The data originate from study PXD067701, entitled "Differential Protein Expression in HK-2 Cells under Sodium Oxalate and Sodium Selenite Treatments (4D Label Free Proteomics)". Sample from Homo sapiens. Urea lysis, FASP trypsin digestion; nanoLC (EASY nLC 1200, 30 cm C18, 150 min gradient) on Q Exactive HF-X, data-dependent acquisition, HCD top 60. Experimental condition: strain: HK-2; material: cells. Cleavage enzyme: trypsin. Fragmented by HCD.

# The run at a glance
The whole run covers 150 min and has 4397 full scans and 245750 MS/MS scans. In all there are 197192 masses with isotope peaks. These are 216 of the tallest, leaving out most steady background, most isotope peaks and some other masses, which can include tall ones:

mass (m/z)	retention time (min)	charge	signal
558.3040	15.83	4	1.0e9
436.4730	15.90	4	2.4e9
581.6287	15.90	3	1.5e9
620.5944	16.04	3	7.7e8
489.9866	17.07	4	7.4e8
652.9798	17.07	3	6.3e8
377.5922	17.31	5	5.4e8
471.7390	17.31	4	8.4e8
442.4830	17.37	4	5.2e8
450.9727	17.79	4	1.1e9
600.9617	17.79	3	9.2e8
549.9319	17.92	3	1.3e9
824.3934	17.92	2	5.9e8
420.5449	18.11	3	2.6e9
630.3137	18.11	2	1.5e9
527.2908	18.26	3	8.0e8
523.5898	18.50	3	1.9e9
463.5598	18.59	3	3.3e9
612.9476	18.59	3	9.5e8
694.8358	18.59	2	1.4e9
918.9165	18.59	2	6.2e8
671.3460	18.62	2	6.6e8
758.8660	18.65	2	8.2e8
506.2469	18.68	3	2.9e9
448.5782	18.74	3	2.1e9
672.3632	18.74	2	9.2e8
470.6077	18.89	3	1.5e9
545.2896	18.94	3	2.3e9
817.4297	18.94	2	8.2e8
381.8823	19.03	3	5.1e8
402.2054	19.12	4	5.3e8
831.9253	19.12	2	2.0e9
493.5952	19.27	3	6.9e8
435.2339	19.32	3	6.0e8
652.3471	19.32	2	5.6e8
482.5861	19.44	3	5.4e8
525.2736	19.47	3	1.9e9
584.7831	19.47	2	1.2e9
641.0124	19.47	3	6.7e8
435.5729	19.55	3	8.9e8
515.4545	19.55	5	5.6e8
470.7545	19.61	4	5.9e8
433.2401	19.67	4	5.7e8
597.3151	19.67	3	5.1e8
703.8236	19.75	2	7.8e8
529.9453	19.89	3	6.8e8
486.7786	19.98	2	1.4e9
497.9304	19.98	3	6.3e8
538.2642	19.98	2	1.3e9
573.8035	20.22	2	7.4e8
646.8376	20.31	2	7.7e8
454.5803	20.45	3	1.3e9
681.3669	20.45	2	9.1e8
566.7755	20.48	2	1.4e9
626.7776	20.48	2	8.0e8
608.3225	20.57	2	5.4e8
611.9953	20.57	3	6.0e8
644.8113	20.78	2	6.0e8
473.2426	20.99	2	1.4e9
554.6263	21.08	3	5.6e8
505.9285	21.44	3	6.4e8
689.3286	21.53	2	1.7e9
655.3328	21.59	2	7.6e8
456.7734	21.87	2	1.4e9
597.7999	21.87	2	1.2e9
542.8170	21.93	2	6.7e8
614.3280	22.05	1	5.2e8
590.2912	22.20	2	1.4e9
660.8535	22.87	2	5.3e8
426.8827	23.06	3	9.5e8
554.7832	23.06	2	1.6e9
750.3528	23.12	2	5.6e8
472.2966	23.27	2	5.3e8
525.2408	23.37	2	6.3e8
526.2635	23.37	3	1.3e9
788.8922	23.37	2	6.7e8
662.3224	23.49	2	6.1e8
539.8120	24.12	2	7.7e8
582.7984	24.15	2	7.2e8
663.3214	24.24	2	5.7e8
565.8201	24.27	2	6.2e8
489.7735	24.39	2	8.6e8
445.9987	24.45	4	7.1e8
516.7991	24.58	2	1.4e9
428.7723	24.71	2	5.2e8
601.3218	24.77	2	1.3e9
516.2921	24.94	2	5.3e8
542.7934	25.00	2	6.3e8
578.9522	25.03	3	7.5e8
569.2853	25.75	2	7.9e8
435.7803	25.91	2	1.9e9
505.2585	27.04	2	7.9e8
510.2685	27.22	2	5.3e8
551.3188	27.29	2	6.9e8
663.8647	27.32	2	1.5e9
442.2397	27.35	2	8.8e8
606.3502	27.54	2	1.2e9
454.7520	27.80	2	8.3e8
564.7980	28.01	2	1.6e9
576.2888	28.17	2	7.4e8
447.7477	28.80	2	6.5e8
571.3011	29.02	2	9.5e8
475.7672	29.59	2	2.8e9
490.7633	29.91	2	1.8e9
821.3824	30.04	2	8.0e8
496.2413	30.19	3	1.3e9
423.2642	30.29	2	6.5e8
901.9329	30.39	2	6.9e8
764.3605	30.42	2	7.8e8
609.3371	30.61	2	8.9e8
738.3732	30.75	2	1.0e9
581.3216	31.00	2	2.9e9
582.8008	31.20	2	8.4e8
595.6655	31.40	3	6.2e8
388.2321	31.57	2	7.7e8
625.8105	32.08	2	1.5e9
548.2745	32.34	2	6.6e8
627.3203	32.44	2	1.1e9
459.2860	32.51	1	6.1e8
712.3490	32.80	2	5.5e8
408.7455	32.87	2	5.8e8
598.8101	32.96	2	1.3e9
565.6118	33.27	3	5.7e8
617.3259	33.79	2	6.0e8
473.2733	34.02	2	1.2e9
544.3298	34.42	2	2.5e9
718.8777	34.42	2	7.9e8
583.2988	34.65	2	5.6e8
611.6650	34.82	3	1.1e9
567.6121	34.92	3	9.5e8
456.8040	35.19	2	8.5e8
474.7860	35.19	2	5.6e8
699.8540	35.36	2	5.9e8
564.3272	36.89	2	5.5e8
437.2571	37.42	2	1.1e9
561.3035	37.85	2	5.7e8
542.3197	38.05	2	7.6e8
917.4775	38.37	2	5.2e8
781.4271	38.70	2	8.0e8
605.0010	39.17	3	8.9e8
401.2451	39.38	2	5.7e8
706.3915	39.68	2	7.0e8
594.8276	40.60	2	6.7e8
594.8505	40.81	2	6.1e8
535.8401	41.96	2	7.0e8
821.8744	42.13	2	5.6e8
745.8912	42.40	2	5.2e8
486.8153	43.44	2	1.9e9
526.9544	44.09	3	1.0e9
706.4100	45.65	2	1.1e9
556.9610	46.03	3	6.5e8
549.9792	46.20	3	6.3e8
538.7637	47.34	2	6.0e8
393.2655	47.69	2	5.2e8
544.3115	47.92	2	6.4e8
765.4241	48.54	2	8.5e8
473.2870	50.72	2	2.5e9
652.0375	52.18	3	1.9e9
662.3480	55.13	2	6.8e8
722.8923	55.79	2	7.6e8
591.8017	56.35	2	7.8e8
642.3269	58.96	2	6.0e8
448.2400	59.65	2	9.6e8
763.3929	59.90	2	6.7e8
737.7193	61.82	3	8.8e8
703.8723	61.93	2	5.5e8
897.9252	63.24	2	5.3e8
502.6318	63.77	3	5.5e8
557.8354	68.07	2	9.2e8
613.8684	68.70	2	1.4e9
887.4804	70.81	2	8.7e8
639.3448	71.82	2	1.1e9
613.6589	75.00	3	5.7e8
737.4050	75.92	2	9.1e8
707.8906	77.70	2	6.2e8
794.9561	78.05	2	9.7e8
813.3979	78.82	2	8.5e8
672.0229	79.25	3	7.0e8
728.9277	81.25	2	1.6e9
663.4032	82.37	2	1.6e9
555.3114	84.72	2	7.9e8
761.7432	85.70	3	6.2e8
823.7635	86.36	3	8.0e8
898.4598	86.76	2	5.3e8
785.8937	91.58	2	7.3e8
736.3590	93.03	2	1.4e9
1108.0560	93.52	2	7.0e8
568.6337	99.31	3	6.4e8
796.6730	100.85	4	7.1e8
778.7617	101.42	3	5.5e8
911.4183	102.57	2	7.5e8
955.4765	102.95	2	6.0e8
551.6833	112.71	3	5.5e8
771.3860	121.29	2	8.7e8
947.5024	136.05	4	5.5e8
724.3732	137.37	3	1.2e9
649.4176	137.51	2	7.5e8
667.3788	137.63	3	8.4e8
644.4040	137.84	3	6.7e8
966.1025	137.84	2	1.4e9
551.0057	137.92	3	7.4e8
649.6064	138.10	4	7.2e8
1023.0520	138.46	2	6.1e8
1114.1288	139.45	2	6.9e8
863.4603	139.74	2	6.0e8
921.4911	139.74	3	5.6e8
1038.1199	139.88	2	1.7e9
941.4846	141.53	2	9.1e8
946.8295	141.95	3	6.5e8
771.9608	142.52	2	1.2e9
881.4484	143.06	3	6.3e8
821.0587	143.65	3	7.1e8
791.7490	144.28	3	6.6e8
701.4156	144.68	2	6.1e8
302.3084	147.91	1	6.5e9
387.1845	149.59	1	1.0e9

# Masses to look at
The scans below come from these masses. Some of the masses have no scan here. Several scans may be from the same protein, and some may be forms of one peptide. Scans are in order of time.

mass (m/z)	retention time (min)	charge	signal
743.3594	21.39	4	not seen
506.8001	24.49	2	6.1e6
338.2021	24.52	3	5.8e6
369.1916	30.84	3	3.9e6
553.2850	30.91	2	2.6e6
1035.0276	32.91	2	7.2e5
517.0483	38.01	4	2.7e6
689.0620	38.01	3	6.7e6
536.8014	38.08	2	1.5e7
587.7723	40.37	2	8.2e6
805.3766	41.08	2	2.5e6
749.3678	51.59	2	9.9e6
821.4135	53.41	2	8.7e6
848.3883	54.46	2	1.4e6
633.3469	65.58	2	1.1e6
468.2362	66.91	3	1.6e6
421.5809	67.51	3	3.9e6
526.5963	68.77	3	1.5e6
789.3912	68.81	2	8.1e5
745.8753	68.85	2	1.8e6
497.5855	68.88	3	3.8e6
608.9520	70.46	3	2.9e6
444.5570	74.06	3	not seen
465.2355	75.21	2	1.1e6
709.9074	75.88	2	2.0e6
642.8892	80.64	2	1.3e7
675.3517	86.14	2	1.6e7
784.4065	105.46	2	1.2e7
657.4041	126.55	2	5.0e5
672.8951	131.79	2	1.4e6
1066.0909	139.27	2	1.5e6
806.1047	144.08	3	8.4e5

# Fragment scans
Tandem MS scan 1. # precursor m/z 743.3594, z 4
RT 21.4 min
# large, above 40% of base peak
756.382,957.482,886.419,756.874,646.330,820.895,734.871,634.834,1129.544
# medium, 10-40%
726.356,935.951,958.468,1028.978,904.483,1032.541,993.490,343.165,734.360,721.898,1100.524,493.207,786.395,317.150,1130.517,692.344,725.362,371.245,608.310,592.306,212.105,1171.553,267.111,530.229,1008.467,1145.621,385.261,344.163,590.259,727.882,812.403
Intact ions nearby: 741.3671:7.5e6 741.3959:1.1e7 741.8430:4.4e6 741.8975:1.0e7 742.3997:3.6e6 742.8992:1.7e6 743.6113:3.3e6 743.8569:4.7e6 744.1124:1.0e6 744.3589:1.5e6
Peak annotations: y(3) = 371.245; b(4) = 493.207; b(5) = 590.259; internal PPVQGE = 608.310; y(12)²⁺ = 634.834; y(13)²⁺ = 692.344; y(15)²⁺ = 756.382; b(7) = 786.395; y(16)²⁺ = 820.895; y(17)²⁺ = 886.419; y(18)²⁺ = 935.951; y(20)²⁺ = 1028.978; b(10) = 1100.524
Sequence: QYSNPPVQGEVMEGADNQGAGEQGRPVR
Estimated confidence: fairly high
Source protein: Y-box-binding protein 1 (YBX1, P67809)

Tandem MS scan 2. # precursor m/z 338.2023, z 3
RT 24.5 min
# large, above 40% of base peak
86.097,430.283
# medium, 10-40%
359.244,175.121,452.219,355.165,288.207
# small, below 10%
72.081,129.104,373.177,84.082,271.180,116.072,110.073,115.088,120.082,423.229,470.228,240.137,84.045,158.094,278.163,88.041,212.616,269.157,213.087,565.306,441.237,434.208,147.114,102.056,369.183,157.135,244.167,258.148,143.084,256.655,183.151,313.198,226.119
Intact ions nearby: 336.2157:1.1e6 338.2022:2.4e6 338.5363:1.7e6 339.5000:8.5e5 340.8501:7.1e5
Peak annotations: imm(E-H2O) = 84.045; imm(K-NH3) = 84.082; imm(L/I) = 86.097; imm(D) = 88.041; a(1) = 102.056; internal AA-CO = 115.088; internal AA = 143.084; y(1)-NH3 = 158.094; y(1) = 175.121; internal DP = 213.087; b(2)-H2O = 240.137; b(2) = 258.148; y(2)-NH3 = 271.180; y(2) = 288.207; b(3)-H2O = 355.165; y(3) = 359.244; b(3) = 373.177; y(4) = 430.283; b(4)-H2O = 452.219; b(4) = 470.228; b(5)-H2O = 565.306
Sequence: EKDPLAALR
Estimated confidence: high
Source protein: E3 ubiquitin-protein ligase UBR4 (UBR4, Q5T4S7)

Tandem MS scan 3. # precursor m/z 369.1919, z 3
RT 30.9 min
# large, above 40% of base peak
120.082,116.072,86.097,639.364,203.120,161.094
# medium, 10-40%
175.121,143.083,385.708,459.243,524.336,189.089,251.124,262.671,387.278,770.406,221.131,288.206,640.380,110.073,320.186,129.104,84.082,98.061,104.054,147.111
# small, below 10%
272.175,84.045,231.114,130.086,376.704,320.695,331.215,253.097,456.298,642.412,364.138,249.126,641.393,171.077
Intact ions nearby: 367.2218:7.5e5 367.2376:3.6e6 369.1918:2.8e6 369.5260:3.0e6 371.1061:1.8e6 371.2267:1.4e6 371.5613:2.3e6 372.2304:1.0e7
Peak annotations: imm(L/I) = 86.097; imm(M) = 104.054; imm(H) = 110.073; imm(F) = 120.082; a(2) = 161.094; b(2)-H2O = 171.077; y(1) = 175.121; b(2) = 189.089; internal TF-CO = 221.131; internal TF-H2O = 231.114; internal TF = 249.126; internal DH = 253.097; y(4)²⁺ = 262.671; y(2) = 288.206; y(5)²⁺ = 320.186; y(6)-H2O²⁺ = 376.704; y(6)²⁺ = 385.708; y(3) = 387.278; y(7)²⁺ = 459.243; y(4) = 524.336; y(5) = 639.364; y(6) = 770.406
Sequence: STFMDHVLR
Estimated confidence: high
Source protein: ATP-citrate synthase (ACLY, P53396)

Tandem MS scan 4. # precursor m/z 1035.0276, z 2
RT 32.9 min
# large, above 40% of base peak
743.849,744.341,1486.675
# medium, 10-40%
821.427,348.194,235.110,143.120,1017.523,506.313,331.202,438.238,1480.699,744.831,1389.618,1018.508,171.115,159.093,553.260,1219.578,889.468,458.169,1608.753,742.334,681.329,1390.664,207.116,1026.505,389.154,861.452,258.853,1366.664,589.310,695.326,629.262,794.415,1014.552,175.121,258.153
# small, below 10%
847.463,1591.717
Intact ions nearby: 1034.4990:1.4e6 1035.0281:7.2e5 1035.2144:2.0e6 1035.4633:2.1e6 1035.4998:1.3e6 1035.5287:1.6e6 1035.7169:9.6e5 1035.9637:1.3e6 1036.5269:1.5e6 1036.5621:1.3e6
Peak annotations: a(2) = 207.116; b(2) = 235.110; y(3) = 331.202; b(3) = 348.194; y(8) = 847.463; precursor-NH3²⁺ = 1026.505; y(11) = 1219.578; y(12) = 1366.664; y(13) = 1480.699; y(14)-NH3 = 1591.717; y(14) = 1608.753
Sequence: AYLLQNFNEEGTTEKPSK
Estimated confidence: fairly high
Source protein: E3 ubiquitin-protein ligase UBR4 (UBR4, Q5T4S7)

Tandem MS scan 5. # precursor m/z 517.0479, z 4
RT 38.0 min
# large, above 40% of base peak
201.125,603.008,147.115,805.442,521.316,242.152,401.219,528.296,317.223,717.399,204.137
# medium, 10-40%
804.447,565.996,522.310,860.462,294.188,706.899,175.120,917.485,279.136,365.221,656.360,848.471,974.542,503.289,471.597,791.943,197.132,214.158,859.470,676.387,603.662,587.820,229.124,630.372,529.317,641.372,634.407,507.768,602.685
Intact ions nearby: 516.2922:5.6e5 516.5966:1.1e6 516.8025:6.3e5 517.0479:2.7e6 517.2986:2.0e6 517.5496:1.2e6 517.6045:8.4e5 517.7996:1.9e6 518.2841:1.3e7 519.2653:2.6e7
Peak annotations: y(1) = 175.120; a(3) = 214.158; b(3) = 242.152; y(3) = 401.219; y(13)³⁺ = 471.597; b(6)-H2O = 522.310; y(15)³⁺ = 528.296; y(4) = 529.317; y(16)³⁺ = 565.996; y(11)²⁺ = 587.820; y(5) = 630.372; y(12)²⁺ = 656.360; y(13)²⁺ = 706.899; y(6) = 717.399; y(15)²⁺ = 791.943; y(16)²⁺ = 848.471; y(9) = 974.542
Sequence: GAIQLGITHTVGSLSTKPER
Estimated confidence: high
Source protein: Phosphatidylinositol 4-phosphate 5-kinase type-1 alpha (PIP5K1A, Q99755)

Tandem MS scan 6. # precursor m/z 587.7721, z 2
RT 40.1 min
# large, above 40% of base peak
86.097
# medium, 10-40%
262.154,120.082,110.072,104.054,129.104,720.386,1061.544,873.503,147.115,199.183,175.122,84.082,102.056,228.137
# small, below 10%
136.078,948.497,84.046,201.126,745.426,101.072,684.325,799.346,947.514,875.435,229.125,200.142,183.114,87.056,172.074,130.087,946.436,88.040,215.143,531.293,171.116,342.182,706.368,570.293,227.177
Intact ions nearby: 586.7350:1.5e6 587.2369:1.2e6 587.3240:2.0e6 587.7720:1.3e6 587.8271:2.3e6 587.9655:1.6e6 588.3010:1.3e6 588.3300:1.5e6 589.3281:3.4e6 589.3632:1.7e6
Peak annotations: imm(L/I) = 86.097; imm(D) = 88.040; imm(F) = 120.082; imm(Y) = 136.078; y(1) = 175.122; a(2) = 201.126; y(2) = 262.154; y(5) = 684.325; y(6) = 799.346
Sequence: LDFDYVC[Carbamidomethyl]SR
Estimated confidence: low
Source protein: ATP-citrate synthase (ACLY, P53396), if the peptide is right

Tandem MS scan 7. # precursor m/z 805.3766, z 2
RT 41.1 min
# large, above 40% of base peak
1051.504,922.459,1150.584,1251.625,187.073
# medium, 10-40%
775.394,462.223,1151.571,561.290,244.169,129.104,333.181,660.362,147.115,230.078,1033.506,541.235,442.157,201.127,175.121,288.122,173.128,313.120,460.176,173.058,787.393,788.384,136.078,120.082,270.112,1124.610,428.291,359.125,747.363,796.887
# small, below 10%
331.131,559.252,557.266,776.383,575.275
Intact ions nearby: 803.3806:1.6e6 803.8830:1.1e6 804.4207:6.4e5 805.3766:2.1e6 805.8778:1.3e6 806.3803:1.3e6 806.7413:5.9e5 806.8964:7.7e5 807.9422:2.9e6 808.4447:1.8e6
Peak annotations: imm(F) = 120.082; y(1)-H2O = 129.104; y(1) = 147.115; b(2) = 173.058; internal GE = 187.073; internal TV = 201.127; b(3) = 230.078; internal GET-H2O = 270.112; internal GET = 288.122; a(4) = 331.131; y(3) = 333.181; b(4) = 359.125; b(5)-H2O = 442.157; b(5) = 460.176; y(4) = 462.223; b(6)-H2O = 541.235; b(6) = 559.252; y(5) = 561.290; y(6) = 660.362; y(7) = 775.394; y(8) = 922.459; y(9)-H2O = 1033.506; y(9) = 1051.504; y(10) = 1150.584; y(11) = 1251.625
Sequence: GDGETVEFDVVEGEK
Estimated confidence: high
Source protein: Y-box-binding protein 1 (YBX1, P67809) (or a close relative)

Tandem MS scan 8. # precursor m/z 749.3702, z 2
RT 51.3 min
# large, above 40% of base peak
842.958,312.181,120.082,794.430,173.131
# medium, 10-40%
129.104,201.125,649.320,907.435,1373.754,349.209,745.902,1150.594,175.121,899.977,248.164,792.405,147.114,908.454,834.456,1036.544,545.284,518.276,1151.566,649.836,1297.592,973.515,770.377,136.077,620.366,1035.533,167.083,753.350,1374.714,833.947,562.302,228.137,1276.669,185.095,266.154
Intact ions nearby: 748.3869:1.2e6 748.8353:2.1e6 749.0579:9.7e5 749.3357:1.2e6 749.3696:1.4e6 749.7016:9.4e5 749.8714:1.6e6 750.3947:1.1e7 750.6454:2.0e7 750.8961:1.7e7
Peak annotations: y(1)-H2O = 129.104; imm(Y) = 136.077; y(1) = 147.114; y(2)-NH3 = 201.125
Sequence: YPEEAYIADLDAK
Estimated confidence: very low
Competing matches: YERIDGGITGNM[Oxidation]R - very low
More than one peptide fits the precursor and some of the fragments.
Source protein: ATP-citrate synthase (ACLY, P53396), if the peptide is right

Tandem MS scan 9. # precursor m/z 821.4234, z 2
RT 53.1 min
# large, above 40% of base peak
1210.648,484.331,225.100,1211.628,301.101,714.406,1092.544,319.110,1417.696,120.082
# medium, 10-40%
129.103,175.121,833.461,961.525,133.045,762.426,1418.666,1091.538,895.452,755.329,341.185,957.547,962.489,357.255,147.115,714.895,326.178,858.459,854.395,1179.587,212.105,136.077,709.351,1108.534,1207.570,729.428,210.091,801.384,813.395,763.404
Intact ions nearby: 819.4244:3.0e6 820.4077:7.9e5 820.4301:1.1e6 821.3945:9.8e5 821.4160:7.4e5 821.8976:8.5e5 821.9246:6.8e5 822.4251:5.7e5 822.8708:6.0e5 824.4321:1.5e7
Peak annotations: y(1)-H2O = 129.103; y(1) = 147.115; b(3)-H2O = 301.101; b(3) = 319.110; y(3) = 357.255; y(11) = 1210.648
Sequence: GTC[Carbamidomethyl]IPNAEEVDVPIK
Estimated confidence: fairly high
Source protein: Ephrin type-B receptor 1 (EPHB1, P54762)

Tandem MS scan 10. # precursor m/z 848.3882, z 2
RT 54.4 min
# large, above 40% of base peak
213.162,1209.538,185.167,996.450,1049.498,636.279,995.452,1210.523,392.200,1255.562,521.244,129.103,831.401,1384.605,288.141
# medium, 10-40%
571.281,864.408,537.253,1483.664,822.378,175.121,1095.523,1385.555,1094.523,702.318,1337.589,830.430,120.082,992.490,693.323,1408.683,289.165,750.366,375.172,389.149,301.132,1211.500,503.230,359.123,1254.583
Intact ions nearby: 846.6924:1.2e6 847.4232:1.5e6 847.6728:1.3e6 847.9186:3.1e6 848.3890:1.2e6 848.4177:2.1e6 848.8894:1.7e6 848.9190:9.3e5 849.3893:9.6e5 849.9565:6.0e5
Peak annotations: a(2) = 129.103; y(1) = 175.121; b(3) = 288.141; y(2) = 289.165; y(5) = 693.323; y(9) = 1049.498; y(10) = 1209.538; y(11) = 1337.589
Sequence: GVMAQC[Carbamidomethyl]GGLEC[Carbamidomethyl]MLNR
Estimated confidence: high
Source protein: E3 ubiquitin-protein ligase UBR4 (UBR4, Q5T4S7)

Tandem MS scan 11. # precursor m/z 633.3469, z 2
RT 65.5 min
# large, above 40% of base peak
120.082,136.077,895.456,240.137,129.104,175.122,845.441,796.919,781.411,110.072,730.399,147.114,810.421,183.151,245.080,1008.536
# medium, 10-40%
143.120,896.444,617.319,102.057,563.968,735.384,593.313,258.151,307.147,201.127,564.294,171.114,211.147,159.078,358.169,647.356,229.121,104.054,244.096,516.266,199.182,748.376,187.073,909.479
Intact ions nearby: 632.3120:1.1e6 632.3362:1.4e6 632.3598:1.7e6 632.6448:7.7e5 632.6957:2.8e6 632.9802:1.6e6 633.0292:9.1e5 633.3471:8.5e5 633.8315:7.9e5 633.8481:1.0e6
Peak annotations: imm(Y) = 136.077; b(2) = 159.078; y(1) = 175.122; b(3)-H2O = 240.137; b(3) = 258.151; y(6) = 781.411; y(7) = 895.456; y(8) = 1008.536
Sequence: GTVLNGYLC[Carbamidomethyl]LR
Estimated confidence: high
Source protein: E3 ubiquitin-protein ligase UBR4 (UBR4, Q5T4S7)

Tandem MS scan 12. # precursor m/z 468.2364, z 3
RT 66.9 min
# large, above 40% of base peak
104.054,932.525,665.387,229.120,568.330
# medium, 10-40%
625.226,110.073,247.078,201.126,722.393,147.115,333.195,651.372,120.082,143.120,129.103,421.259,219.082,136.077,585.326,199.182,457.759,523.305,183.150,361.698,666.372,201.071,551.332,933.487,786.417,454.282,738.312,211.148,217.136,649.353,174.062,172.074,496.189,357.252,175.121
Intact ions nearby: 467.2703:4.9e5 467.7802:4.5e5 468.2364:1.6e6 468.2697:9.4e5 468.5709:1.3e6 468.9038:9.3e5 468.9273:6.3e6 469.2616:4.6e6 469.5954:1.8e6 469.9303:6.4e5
Peak annotations: imm(H) = 110.073; imm(F) = 120.082; y(1) = 175.121; y(5)²⁺ = 333.195; y(3) = 421.259; y(4) = 568.330; b(6) = 625.226; y(5) = 665.387; b(7) = 738.312
Sequence: ADHGDELPFVFR
Estimated confidence: fairly high
Source protein: Cocaine esterase (CES2, O00748)

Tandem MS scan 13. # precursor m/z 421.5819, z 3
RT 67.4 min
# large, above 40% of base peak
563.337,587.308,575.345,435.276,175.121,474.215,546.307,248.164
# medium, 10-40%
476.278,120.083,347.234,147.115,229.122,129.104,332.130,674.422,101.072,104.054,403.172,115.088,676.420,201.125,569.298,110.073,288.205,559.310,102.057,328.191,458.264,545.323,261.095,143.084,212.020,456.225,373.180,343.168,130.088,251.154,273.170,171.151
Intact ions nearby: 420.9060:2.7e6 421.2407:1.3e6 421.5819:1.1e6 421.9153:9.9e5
Peak annotations: imm(Q) = 101.072; imm(E) = 102.057; imm(F) = 120.083; y(1) = 175.121; y(2) = 288.205; y(3) = 435.276; y(4)-H2O = 545.323; y(4)-NH3 = 546.307; a(5) = 559.310; y(4) = 563.337; b(5)-H2O = 569.298; b(5) = 587.308; y(5) = 676.420
Sequence: DKETLIQFLR
Estimated confidence: high
Source protein: E3 ubiquitin-protein ligase UBR4 (UBR4, Q5T4S7)

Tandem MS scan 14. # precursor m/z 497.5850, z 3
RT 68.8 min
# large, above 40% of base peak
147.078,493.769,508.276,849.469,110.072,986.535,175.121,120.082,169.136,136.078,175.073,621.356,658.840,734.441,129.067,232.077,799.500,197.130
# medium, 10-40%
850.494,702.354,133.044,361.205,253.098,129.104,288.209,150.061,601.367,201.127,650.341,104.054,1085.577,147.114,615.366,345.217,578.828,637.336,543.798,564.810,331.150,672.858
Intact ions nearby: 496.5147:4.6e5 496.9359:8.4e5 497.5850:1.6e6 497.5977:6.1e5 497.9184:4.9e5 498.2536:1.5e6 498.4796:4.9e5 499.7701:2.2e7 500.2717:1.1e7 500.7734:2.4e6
Peak annotations: imm(H) = 110.072; imm(F) = 120.082; imm(C(cam)) = 133.044; a(2) = 147.078; b(2) = 175.073; y(1) = 175.121; internal C[Carbamidomethyl]A = 232.077; internal HD = 253.098; y(2) = 361.205; y(7)²⁺ = 493.769; y(3) = 508.276; y(9)²⁺ = 578.828; y(4) = 621.356; y(10)²⁺ = 658.840; y(11)²⁺ = 702.354; y(5) = 734.441; y(6) = 849.469; y(7) = 986.535
Sequence: SSC[Carbamidomethyl]AVHDLIFWR
Estimated confidence: high
Source protein: Isoform 3 of Reticulon-3 (RTN3, O95197-3) (or a close relative)

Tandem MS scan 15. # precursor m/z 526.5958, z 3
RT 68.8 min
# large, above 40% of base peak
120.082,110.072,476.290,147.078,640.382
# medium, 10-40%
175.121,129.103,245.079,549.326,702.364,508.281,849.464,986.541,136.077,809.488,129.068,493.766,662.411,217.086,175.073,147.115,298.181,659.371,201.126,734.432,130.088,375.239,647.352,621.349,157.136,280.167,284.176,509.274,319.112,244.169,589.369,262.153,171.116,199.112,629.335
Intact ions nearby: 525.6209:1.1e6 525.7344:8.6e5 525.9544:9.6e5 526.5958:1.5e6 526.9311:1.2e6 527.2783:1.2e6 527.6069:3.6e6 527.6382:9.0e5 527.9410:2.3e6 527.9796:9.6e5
Against scan 14, this peptide measures about 87.03 Da heavier. The peaks in common include that scan's b(2), y(1), y(4), y(5), y(6) and y(7)²⁺.
Peak annotations: imm(H) = 110.072; imm(F) = 120.082; a(2) = 147.078; b(2) = 175.073; y(1) = 175.121; y(7)²⁺ = 493.766; y(4) = 621.349; y(5) = 734.432; y(6) = 849.464
Sequence: SSSC[Carbamidomethyl]AVHDLIFWR
Estimated confidence: high
Source protein: Isoform 3 of Reticulon-3 (RTN3, O95197-3) (or a close relative)

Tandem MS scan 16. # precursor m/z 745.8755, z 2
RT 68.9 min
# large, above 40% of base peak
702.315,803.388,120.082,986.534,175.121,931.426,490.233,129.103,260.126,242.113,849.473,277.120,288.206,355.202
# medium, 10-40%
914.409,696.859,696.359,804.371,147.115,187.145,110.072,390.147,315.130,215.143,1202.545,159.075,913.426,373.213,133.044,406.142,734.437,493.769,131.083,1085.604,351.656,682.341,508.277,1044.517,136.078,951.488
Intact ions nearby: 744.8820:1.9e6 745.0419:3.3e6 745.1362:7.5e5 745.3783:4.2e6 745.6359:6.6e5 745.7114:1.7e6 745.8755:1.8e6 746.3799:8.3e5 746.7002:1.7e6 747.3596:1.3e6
Same neutral mass as scan 14, at another charge and at about the same time. Shared peaks include scan 14's y(1), y(3), y(5), y(6), y(7) and y(7)²⁺.
Peak annotations: imm(H) = 110.072; imm(F) = 120.082; imm(C(cam)) = 133.044; y(1) = 175.121; b(4) = 406.142; y(7)²⁺ = 493.769; y(3) = 508.277; y(5) = 734.437; y(6) = 849.473; y(7) = 986.534; y(8) = 1085.604
Sequence: SSC[Carbamidomethyl]AVHDLIFWR
Estimated confidence: fairly high
Source protein: Isoform 3 of Reticulon-3 (RTN3, O95197-3) (or a close relative)

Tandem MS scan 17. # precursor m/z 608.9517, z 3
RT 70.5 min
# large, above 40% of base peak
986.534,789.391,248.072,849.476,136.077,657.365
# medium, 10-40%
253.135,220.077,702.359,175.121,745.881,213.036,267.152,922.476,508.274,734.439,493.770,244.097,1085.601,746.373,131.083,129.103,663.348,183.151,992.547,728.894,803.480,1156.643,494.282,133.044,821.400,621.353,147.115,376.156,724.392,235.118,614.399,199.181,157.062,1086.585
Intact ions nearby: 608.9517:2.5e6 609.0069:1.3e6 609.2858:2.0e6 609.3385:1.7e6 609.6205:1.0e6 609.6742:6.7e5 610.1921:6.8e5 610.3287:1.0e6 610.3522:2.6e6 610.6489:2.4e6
Compared with scan 15, this peptide measures about 247.07 Da heavier. Shared peaks include that scan's y(1), y(4), y(5), y(6) and y(7)²⁺.
Peak annotations: imm(C(cam)) = 133.044; y(1) = 175.121; a(2) = 220.077; b(2) = 248.072; y(7)²⁺ = 493.770; y(3) = 508.274; y(4) = 621.353; y(11)²⁺ = 702.359; y(5) = 734.439; y(12)²⁺ = 745.881; y(13)²⁺ = 789.391; y(6) = 849.476; y(7) = 986.534; y(8) = 1085.601; y(9) = 1156.643
Sequence: SC[Carbamidomethyl]SSSC[Carbamidomethyl]AVHDLIFWR
Estimated confidence: high
Source protein: Isoform 3 of Reticulon-3 (RTN3, O95197-3) (or a close relative)

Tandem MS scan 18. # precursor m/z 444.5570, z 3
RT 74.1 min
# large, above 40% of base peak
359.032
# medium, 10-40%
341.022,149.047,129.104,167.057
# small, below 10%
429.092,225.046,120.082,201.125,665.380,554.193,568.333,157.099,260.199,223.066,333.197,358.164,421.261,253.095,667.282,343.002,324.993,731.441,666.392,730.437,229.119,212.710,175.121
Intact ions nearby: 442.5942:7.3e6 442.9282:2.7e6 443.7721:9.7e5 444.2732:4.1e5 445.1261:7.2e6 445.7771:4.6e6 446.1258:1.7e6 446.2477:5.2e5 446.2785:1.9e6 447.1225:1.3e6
Compared with scan 12, this peptide measures about 71.04 Da lighter. The peaks in common include scan 12's y(1), y(3), y(4), y(5) and y(5)²⁺. Shifted by that mass: scan 12's b(6) to 554.193 (b(5) here), b(7) to 667.282 (b(6) here).
Peak annotations: imm(F) = 120.082; y(1) = 175.121; b(2) = 253.095; y(5)²⁺ = 333.197; y(3) = 421.261; b(5) = 554.193; y(4) = 568.333; y(5) = 665.380; b(6) = 667.282
Sequence: DHGDELPFVFR
Estimated confidence: fairly high
Source protein: Cocaine esterase (CES2, O00748)

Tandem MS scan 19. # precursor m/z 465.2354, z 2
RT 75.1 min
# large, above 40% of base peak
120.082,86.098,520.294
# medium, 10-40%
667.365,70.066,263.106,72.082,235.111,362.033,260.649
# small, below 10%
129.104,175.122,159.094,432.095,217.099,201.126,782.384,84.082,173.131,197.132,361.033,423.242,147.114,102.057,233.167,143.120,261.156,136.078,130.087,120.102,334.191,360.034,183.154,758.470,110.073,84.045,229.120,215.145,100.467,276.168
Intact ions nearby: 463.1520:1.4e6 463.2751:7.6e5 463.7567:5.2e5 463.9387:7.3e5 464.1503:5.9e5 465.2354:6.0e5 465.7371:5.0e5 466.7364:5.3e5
Peak annotations: imm(P) = 70.066; imm(F) = 120.082; y(1) = 175.122; a(2) = 235.111; y(4)²⁺ = 260.649; b(2) = 263.106; y(2) = 276.168; y(5)²⁺ = 334.191; y(3) = 423.242; y(4) = 520.294; y(5) = 667.365; y(6) = 782.384
Sequence: FDFPFTR
Estimated confidence: high
Source protein: E3 ubiquitin-protein ligase UBR4 (UBR4, Q5T4S7)

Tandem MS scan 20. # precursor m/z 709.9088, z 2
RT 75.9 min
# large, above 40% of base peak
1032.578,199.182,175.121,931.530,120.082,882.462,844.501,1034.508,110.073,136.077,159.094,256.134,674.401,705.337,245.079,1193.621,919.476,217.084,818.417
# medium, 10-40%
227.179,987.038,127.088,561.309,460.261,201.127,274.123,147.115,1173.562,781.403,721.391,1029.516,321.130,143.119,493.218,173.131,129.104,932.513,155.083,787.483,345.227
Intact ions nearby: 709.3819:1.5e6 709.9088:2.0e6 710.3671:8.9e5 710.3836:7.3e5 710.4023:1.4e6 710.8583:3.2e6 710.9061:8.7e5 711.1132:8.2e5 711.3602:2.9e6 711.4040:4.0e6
Peak annotations: y(1) = 175.121; b(3)-H2O = 256.134; y(4) = 460.261; y(5) = 561.309; y(6) = 674.401; y(7) = 787.483; y(8) = 844.501; y(9) = 931.530; y(10) = 1032.578
Sequence: VSSLTSGLLTIGDR
Estimated confidence: fairly high
Source protein: ATP-citrate synthase (ACLY, P53396)

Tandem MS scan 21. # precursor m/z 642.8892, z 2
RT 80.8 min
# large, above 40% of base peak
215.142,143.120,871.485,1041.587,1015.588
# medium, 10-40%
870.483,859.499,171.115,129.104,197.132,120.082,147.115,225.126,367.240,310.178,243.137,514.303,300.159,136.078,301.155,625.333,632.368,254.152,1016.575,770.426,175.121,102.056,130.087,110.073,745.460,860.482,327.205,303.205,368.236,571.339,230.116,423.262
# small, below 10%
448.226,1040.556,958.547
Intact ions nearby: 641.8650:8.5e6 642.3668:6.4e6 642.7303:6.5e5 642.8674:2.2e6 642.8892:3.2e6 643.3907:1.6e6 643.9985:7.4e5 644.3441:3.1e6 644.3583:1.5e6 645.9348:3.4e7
Peak annotations: y(1)-H2O = 129.104; y(1)-NH3 = 130.087; a(2) = 143.120; y(1) = 147.115; b(2) = 171.115; y(3) = 303.205; b(4) = 327.205; y(6) = 632.368; y(7) = 745.460; y(8) = 859.499; y(10) = 1015.588
Sequence: GLVGVNLTLDGVK
Estimated confidence: high
Source protein: ATP-citrate synthase (ACLY, P53396)

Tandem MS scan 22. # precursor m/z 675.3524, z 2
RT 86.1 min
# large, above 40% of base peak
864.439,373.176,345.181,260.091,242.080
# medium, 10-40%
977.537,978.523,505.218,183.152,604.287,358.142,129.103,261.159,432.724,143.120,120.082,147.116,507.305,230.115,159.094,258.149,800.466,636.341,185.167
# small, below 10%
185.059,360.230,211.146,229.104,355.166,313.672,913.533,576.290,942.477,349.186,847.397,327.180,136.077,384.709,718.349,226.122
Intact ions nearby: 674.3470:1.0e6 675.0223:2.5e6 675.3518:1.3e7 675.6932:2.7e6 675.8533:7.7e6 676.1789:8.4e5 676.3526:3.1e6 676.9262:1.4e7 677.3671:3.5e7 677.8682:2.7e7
Peak annotations: imm(F) = 120.082; y(1)-H2O = 129.103; y(1) = 147.116; internal IP-CO = 183.152; b(2)-H2O = 185.059; internal IP = 211.146; internal PM = 229.104; b(3)-H2O = 242.080; internal SGI = 258.149; b(3) = 260.091; y(2) = 261.159; a(4) = 345.181; b(4)-H2O = 355.166; y(3) = 360.230; b(4) = 373.176; y(7)²⁺ = 432.724; internal PMEF = 505.218; y(4) = 507.305; internal PMEFV = 604.287; y(5) = 636.341; y(7) = 864.439
Sequence: DSGIIPMEFVNK
Estimated confidence: high
Source protein: ATP-citrate synthase (ACLY, P53396)

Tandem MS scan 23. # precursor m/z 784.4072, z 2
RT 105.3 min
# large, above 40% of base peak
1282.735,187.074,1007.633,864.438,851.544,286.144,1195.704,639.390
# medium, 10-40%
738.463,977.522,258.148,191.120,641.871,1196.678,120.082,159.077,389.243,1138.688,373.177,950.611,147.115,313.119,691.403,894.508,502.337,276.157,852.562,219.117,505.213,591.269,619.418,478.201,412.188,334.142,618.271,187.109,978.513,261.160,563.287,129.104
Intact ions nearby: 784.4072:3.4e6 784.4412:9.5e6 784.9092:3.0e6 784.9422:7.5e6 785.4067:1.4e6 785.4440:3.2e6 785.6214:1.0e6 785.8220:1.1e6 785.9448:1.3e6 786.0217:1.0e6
Relative to scan 22, this peptide measures about 218.11 Da heavier. Recurring here: scan 22's y(1), y(2) and y(7). Moved by the same mass: that scan's b(3) to 478.201 (b(5) here).
Peak annotations: imm(F) = 120.082; y(1)-H2O = 129.104; y(1) = 147.115; a(2) = 191.120; b(2) = 219.117; internal SGI = 258.148; y(2) = 261.160; b(3) = 334.142; internal DSGI = 373.177; b(5) = 478.201; y(7) = 864.438; y(8) = 977.522
Sequence: AFDSGIIPMEFVNK
Estimated confidence: high
Source protein: ATP-citrate synthase (ACLY, P53396)

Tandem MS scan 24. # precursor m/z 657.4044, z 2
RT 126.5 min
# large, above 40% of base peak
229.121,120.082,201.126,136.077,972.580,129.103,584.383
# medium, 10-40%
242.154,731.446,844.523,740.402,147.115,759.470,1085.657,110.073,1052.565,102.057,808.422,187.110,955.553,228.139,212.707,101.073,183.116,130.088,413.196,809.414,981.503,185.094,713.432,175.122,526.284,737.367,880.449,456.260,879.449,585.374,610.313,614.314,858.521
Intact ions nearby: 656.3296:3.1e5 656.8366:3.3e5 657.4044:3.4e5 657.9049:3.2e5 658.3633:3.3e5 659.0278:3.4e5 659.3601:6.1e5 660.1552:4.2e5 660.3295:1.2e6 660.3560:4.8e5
Peak annotations: a(1) = 102.057; imm(F) = 120.082; y(1)-H2O = 129.103; y(1)-NH3 = 130.088; y(1) = 147.115; a(2) = 201.126; b(2) = 229.121; y(5) = 584.383; y(6) = 731.446; y(7) = 844.523; y(8)-NH3 = 955.553; y(8) = 972.580; y(9) = 1085.657
Sequence: EVLQLFPINIK
Estimated confidence: high
Source protein: E3 ubiquitin-protein ligase UBR4 (UBR4, Q5T4S7)

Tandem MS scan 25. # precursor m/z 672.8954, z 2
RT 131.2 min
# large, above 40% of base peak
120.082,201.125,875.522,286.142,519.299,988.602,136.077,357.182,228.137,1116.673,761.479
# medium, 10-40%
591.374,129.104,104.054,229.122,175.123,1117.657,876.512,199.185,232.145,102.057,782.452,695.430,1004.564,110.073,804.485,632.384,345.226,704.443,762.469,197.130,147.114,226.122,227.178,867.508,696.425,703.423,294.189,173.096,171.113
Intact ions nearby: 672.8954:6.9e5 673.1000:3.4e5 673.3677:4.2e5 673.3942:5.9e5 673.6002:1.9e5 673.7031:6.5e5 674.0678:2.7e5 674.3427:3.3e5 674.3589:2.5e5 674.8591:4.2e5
Peak annotations: imm(F) = 120.082; y(1) = 175.123; a(2) = 201.125; internal LN = 228.137; b(2) = 229.122; y(2) = 232.145; b(3) = 286.142; y(3) = 345.226; b(4) = 357.182; y(5) = 591.374; y(6) = 704.443; y(7) = 761.479; y(8) = 875.522; y(9) = 988.602; y(11) = 1116.673
Sequence: DIGALNGIFVLGR
Estimated confidence: high
Source protein: ATP-citrate synthase (ACLY, P53396)

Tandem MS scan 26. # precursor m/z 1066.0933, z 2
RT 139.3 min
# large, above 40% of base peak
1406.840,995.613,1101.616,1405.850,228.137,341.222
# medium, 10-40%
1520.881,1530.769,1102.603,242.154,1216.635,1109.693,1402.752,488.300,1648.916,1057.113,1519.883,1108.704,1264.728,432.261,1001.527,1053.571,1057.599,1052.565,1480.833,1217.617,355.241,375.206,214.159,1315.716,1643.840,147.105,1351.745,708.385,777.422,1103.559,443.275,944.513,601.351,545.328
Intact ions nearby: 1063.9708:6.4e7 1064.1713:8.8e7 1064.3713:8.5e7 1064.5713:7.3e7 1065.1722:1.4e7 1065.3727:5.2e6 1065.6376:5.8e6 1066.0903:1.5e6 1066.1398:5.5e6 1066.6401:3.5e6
Peak annotations: b(2) = 228.137; internal IGA = 242.154; b(3) = 341.222; internal NLF = 375.206; b(4) = 488.300; y(5) = 545.328; y(7) = 777.422; y(11) = 1101.616; y(12) = 1216.635; y(13) = 1315.716; y(14) = 1402.752; y(16) = 1530.769; y(17) = 1643.840
Sequence: LNLFIGASVDPAGVTMIDAVK
Estimated confidence: high
Source protein: E3 ubiquitin-protein ligase UBR4 (UBR4, Q5T4S7)

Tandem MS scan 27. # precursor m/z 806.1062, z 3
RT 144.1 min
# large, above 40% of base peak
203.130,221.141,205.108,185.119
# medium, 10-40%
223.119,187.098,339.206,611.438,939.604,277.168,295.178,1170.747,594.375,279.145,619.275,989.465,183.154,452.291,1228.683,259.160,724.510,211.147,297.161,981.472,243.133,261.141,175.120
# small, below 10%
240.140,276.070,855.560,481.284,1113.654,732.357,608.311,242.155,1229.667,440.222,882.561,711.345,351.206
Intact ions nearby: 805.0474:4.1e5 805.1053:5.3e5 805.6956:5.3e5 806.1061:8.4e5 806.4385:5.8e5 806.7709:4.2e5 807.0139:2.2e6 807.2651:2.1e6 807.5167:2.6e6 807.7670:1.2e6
Peak annotations: y(1) = 175.120; b(2) = 276.070; y(6) = 724.510; y(8) = 882.561; y(9) = 939.604; y(11) = 1113.654; y(12) = 1228.683
Sequence: C[Carbamidomethyl]DIMVLQEVVDSSGSAIPLLLR as its M+1 isotope
Estimated confidence: medium
Source protein: Deoxyribonuclease-1-like 1 (DNASE1L1, P49184), if the peptide is right

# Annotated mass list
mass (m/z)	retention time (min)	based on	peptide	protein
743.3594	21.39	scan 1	QYSNPPVQGEVMEGADNQGAGEQGRPVR	YBX1
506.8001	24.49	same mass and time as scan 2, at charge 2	EKDPLAALR	UBR4
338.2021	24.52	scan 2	EKDPLAALR	UBR4
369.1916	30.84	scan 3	STFMDHVLR	ACLY
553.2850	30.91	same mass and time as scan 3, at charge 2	STFMDHVLR	ACLY
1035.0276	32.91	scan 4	AYLLQNFNEEGTTEKPSK	UBR4
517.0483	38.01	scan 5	GAIQLGITHTVGSLSTKPER	PIP5K1A
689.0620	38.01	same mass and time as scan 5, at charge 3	GAIQLGITHTVGSLSTKPER	PIP5K1A
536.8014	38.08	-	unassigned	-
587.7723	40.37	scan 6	LDFDYVC[Carbamidomethyl]SR (uncertain)	ACLY, if the peptide is right
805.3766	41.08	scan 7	GDGETVEFDVVEGEK	YBX1 (or a close relative)
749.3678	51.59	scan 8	YPEEAYIADLDAK (only a guess)	ACLY, if the peptide is right
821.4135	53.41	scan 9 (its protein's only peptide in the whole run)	GTC[Carbamidomethyl]IPNAEEVDVPIK	EPHB1 (rests on one peptide)
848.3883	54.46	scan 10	GVMAQC[Carbamidomethyl]GGLEC[Carbamidomethyl]MLNR	UBR4
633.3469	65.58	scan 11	GTVLNGYLC[Carbamidomethyl]LR	UBR4
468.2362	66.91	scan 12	ADHGDELPFVFR	CES2
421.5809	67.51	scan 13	DKETLIQFLR	UBR4
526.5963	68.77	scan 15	SSSC[Carbamidomethyl]AVHDLIFWR	RTN3 (or a close relative)
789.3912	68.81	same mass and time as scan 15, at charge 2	SSSC[Carbamidomethyl]AVHDLIFWR	RTN3 (or a close relative)
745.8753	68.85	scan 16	SSC[Carbamidomethyl]AVHDLIFWR	RTN3 (or a close relative)
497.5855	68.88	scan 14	SSC[Carbamidomethyl]AVHDLIFWR	RTN3 (or a close relative)
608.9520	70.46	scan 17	SC[Carbamidomethyl]SSSC[Carbamidomethyl]AVHDLIFWR	RTN3 (or a close relative)
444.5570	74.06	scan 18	DHGDELPFVFR	CES2
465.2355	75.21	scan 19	FDFPFTR	UBR4
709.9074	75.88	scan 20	VSSLTSGLLTIGDR	ACLY
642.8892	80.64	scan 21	GLVGVNLTLDGVK	ACLY
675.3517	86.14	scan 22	DSGIIPMEFVNK	ACLY
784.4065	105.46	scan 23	AFDSGIIPMEFVNK	ACLY
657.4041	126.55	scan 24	EVLQLFPINIK	UBR4
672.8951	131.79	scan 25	DIGALNGIFVLGR	ACLY
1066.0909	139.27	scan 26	LNLFIGASVDPAGVTMIDAVK	UBR4
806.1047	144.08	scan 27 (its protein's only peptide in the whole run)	C[Carbamidomethyl]DIMVLQEVVDSSGSAIPLLLR as its M+1 isotope (uncertain)	DNASE1L1, if the peptide is right (rests on one peptide)

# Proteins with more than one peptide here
- Scans 1 and 7: 2 peptides of Y-box-binding protein 1 (YBX1, P67809). These scans cover residues 104-118 and 207-234 of its 324 residues. 1 of the peptides could also come from a close relative.
- Scans 2, 4, 10, 11, 13, 19, 24 and 26: 8 peptides of E3 ubiquitin-protein ligase UBR4 (UBR4, Q5T4S7). These scans cover residues 435-443, 1175-1192, 2142-2152, 2385-2391, 2401-2421, 3404-3413, 4264-4274 and 4477-4491 of its 5183 residues.
- Scans 3, 20, 21, 22, 23 and 25: 6 peptides of ATP-citrate synthase (ACLY, P53396). These scans cover residues 70-82, 695-703, 921-934, 949-962 and 1053-1065 of its 1101 residues. Scans 6 and 8 may belong here too.
- Scans 12 and 18: 2 peptides of Cocaine esterase (CES2, O00748). These scans cover residues 455-466 of its 559 residues.
- Scans 14, 15, 16 and 17: 3 peptides of Isoform 3 of Reticulon-3 (RTN3, O95197-3). These scans cover residues 41-55 of its 236 residues. Each could also come from a close relative.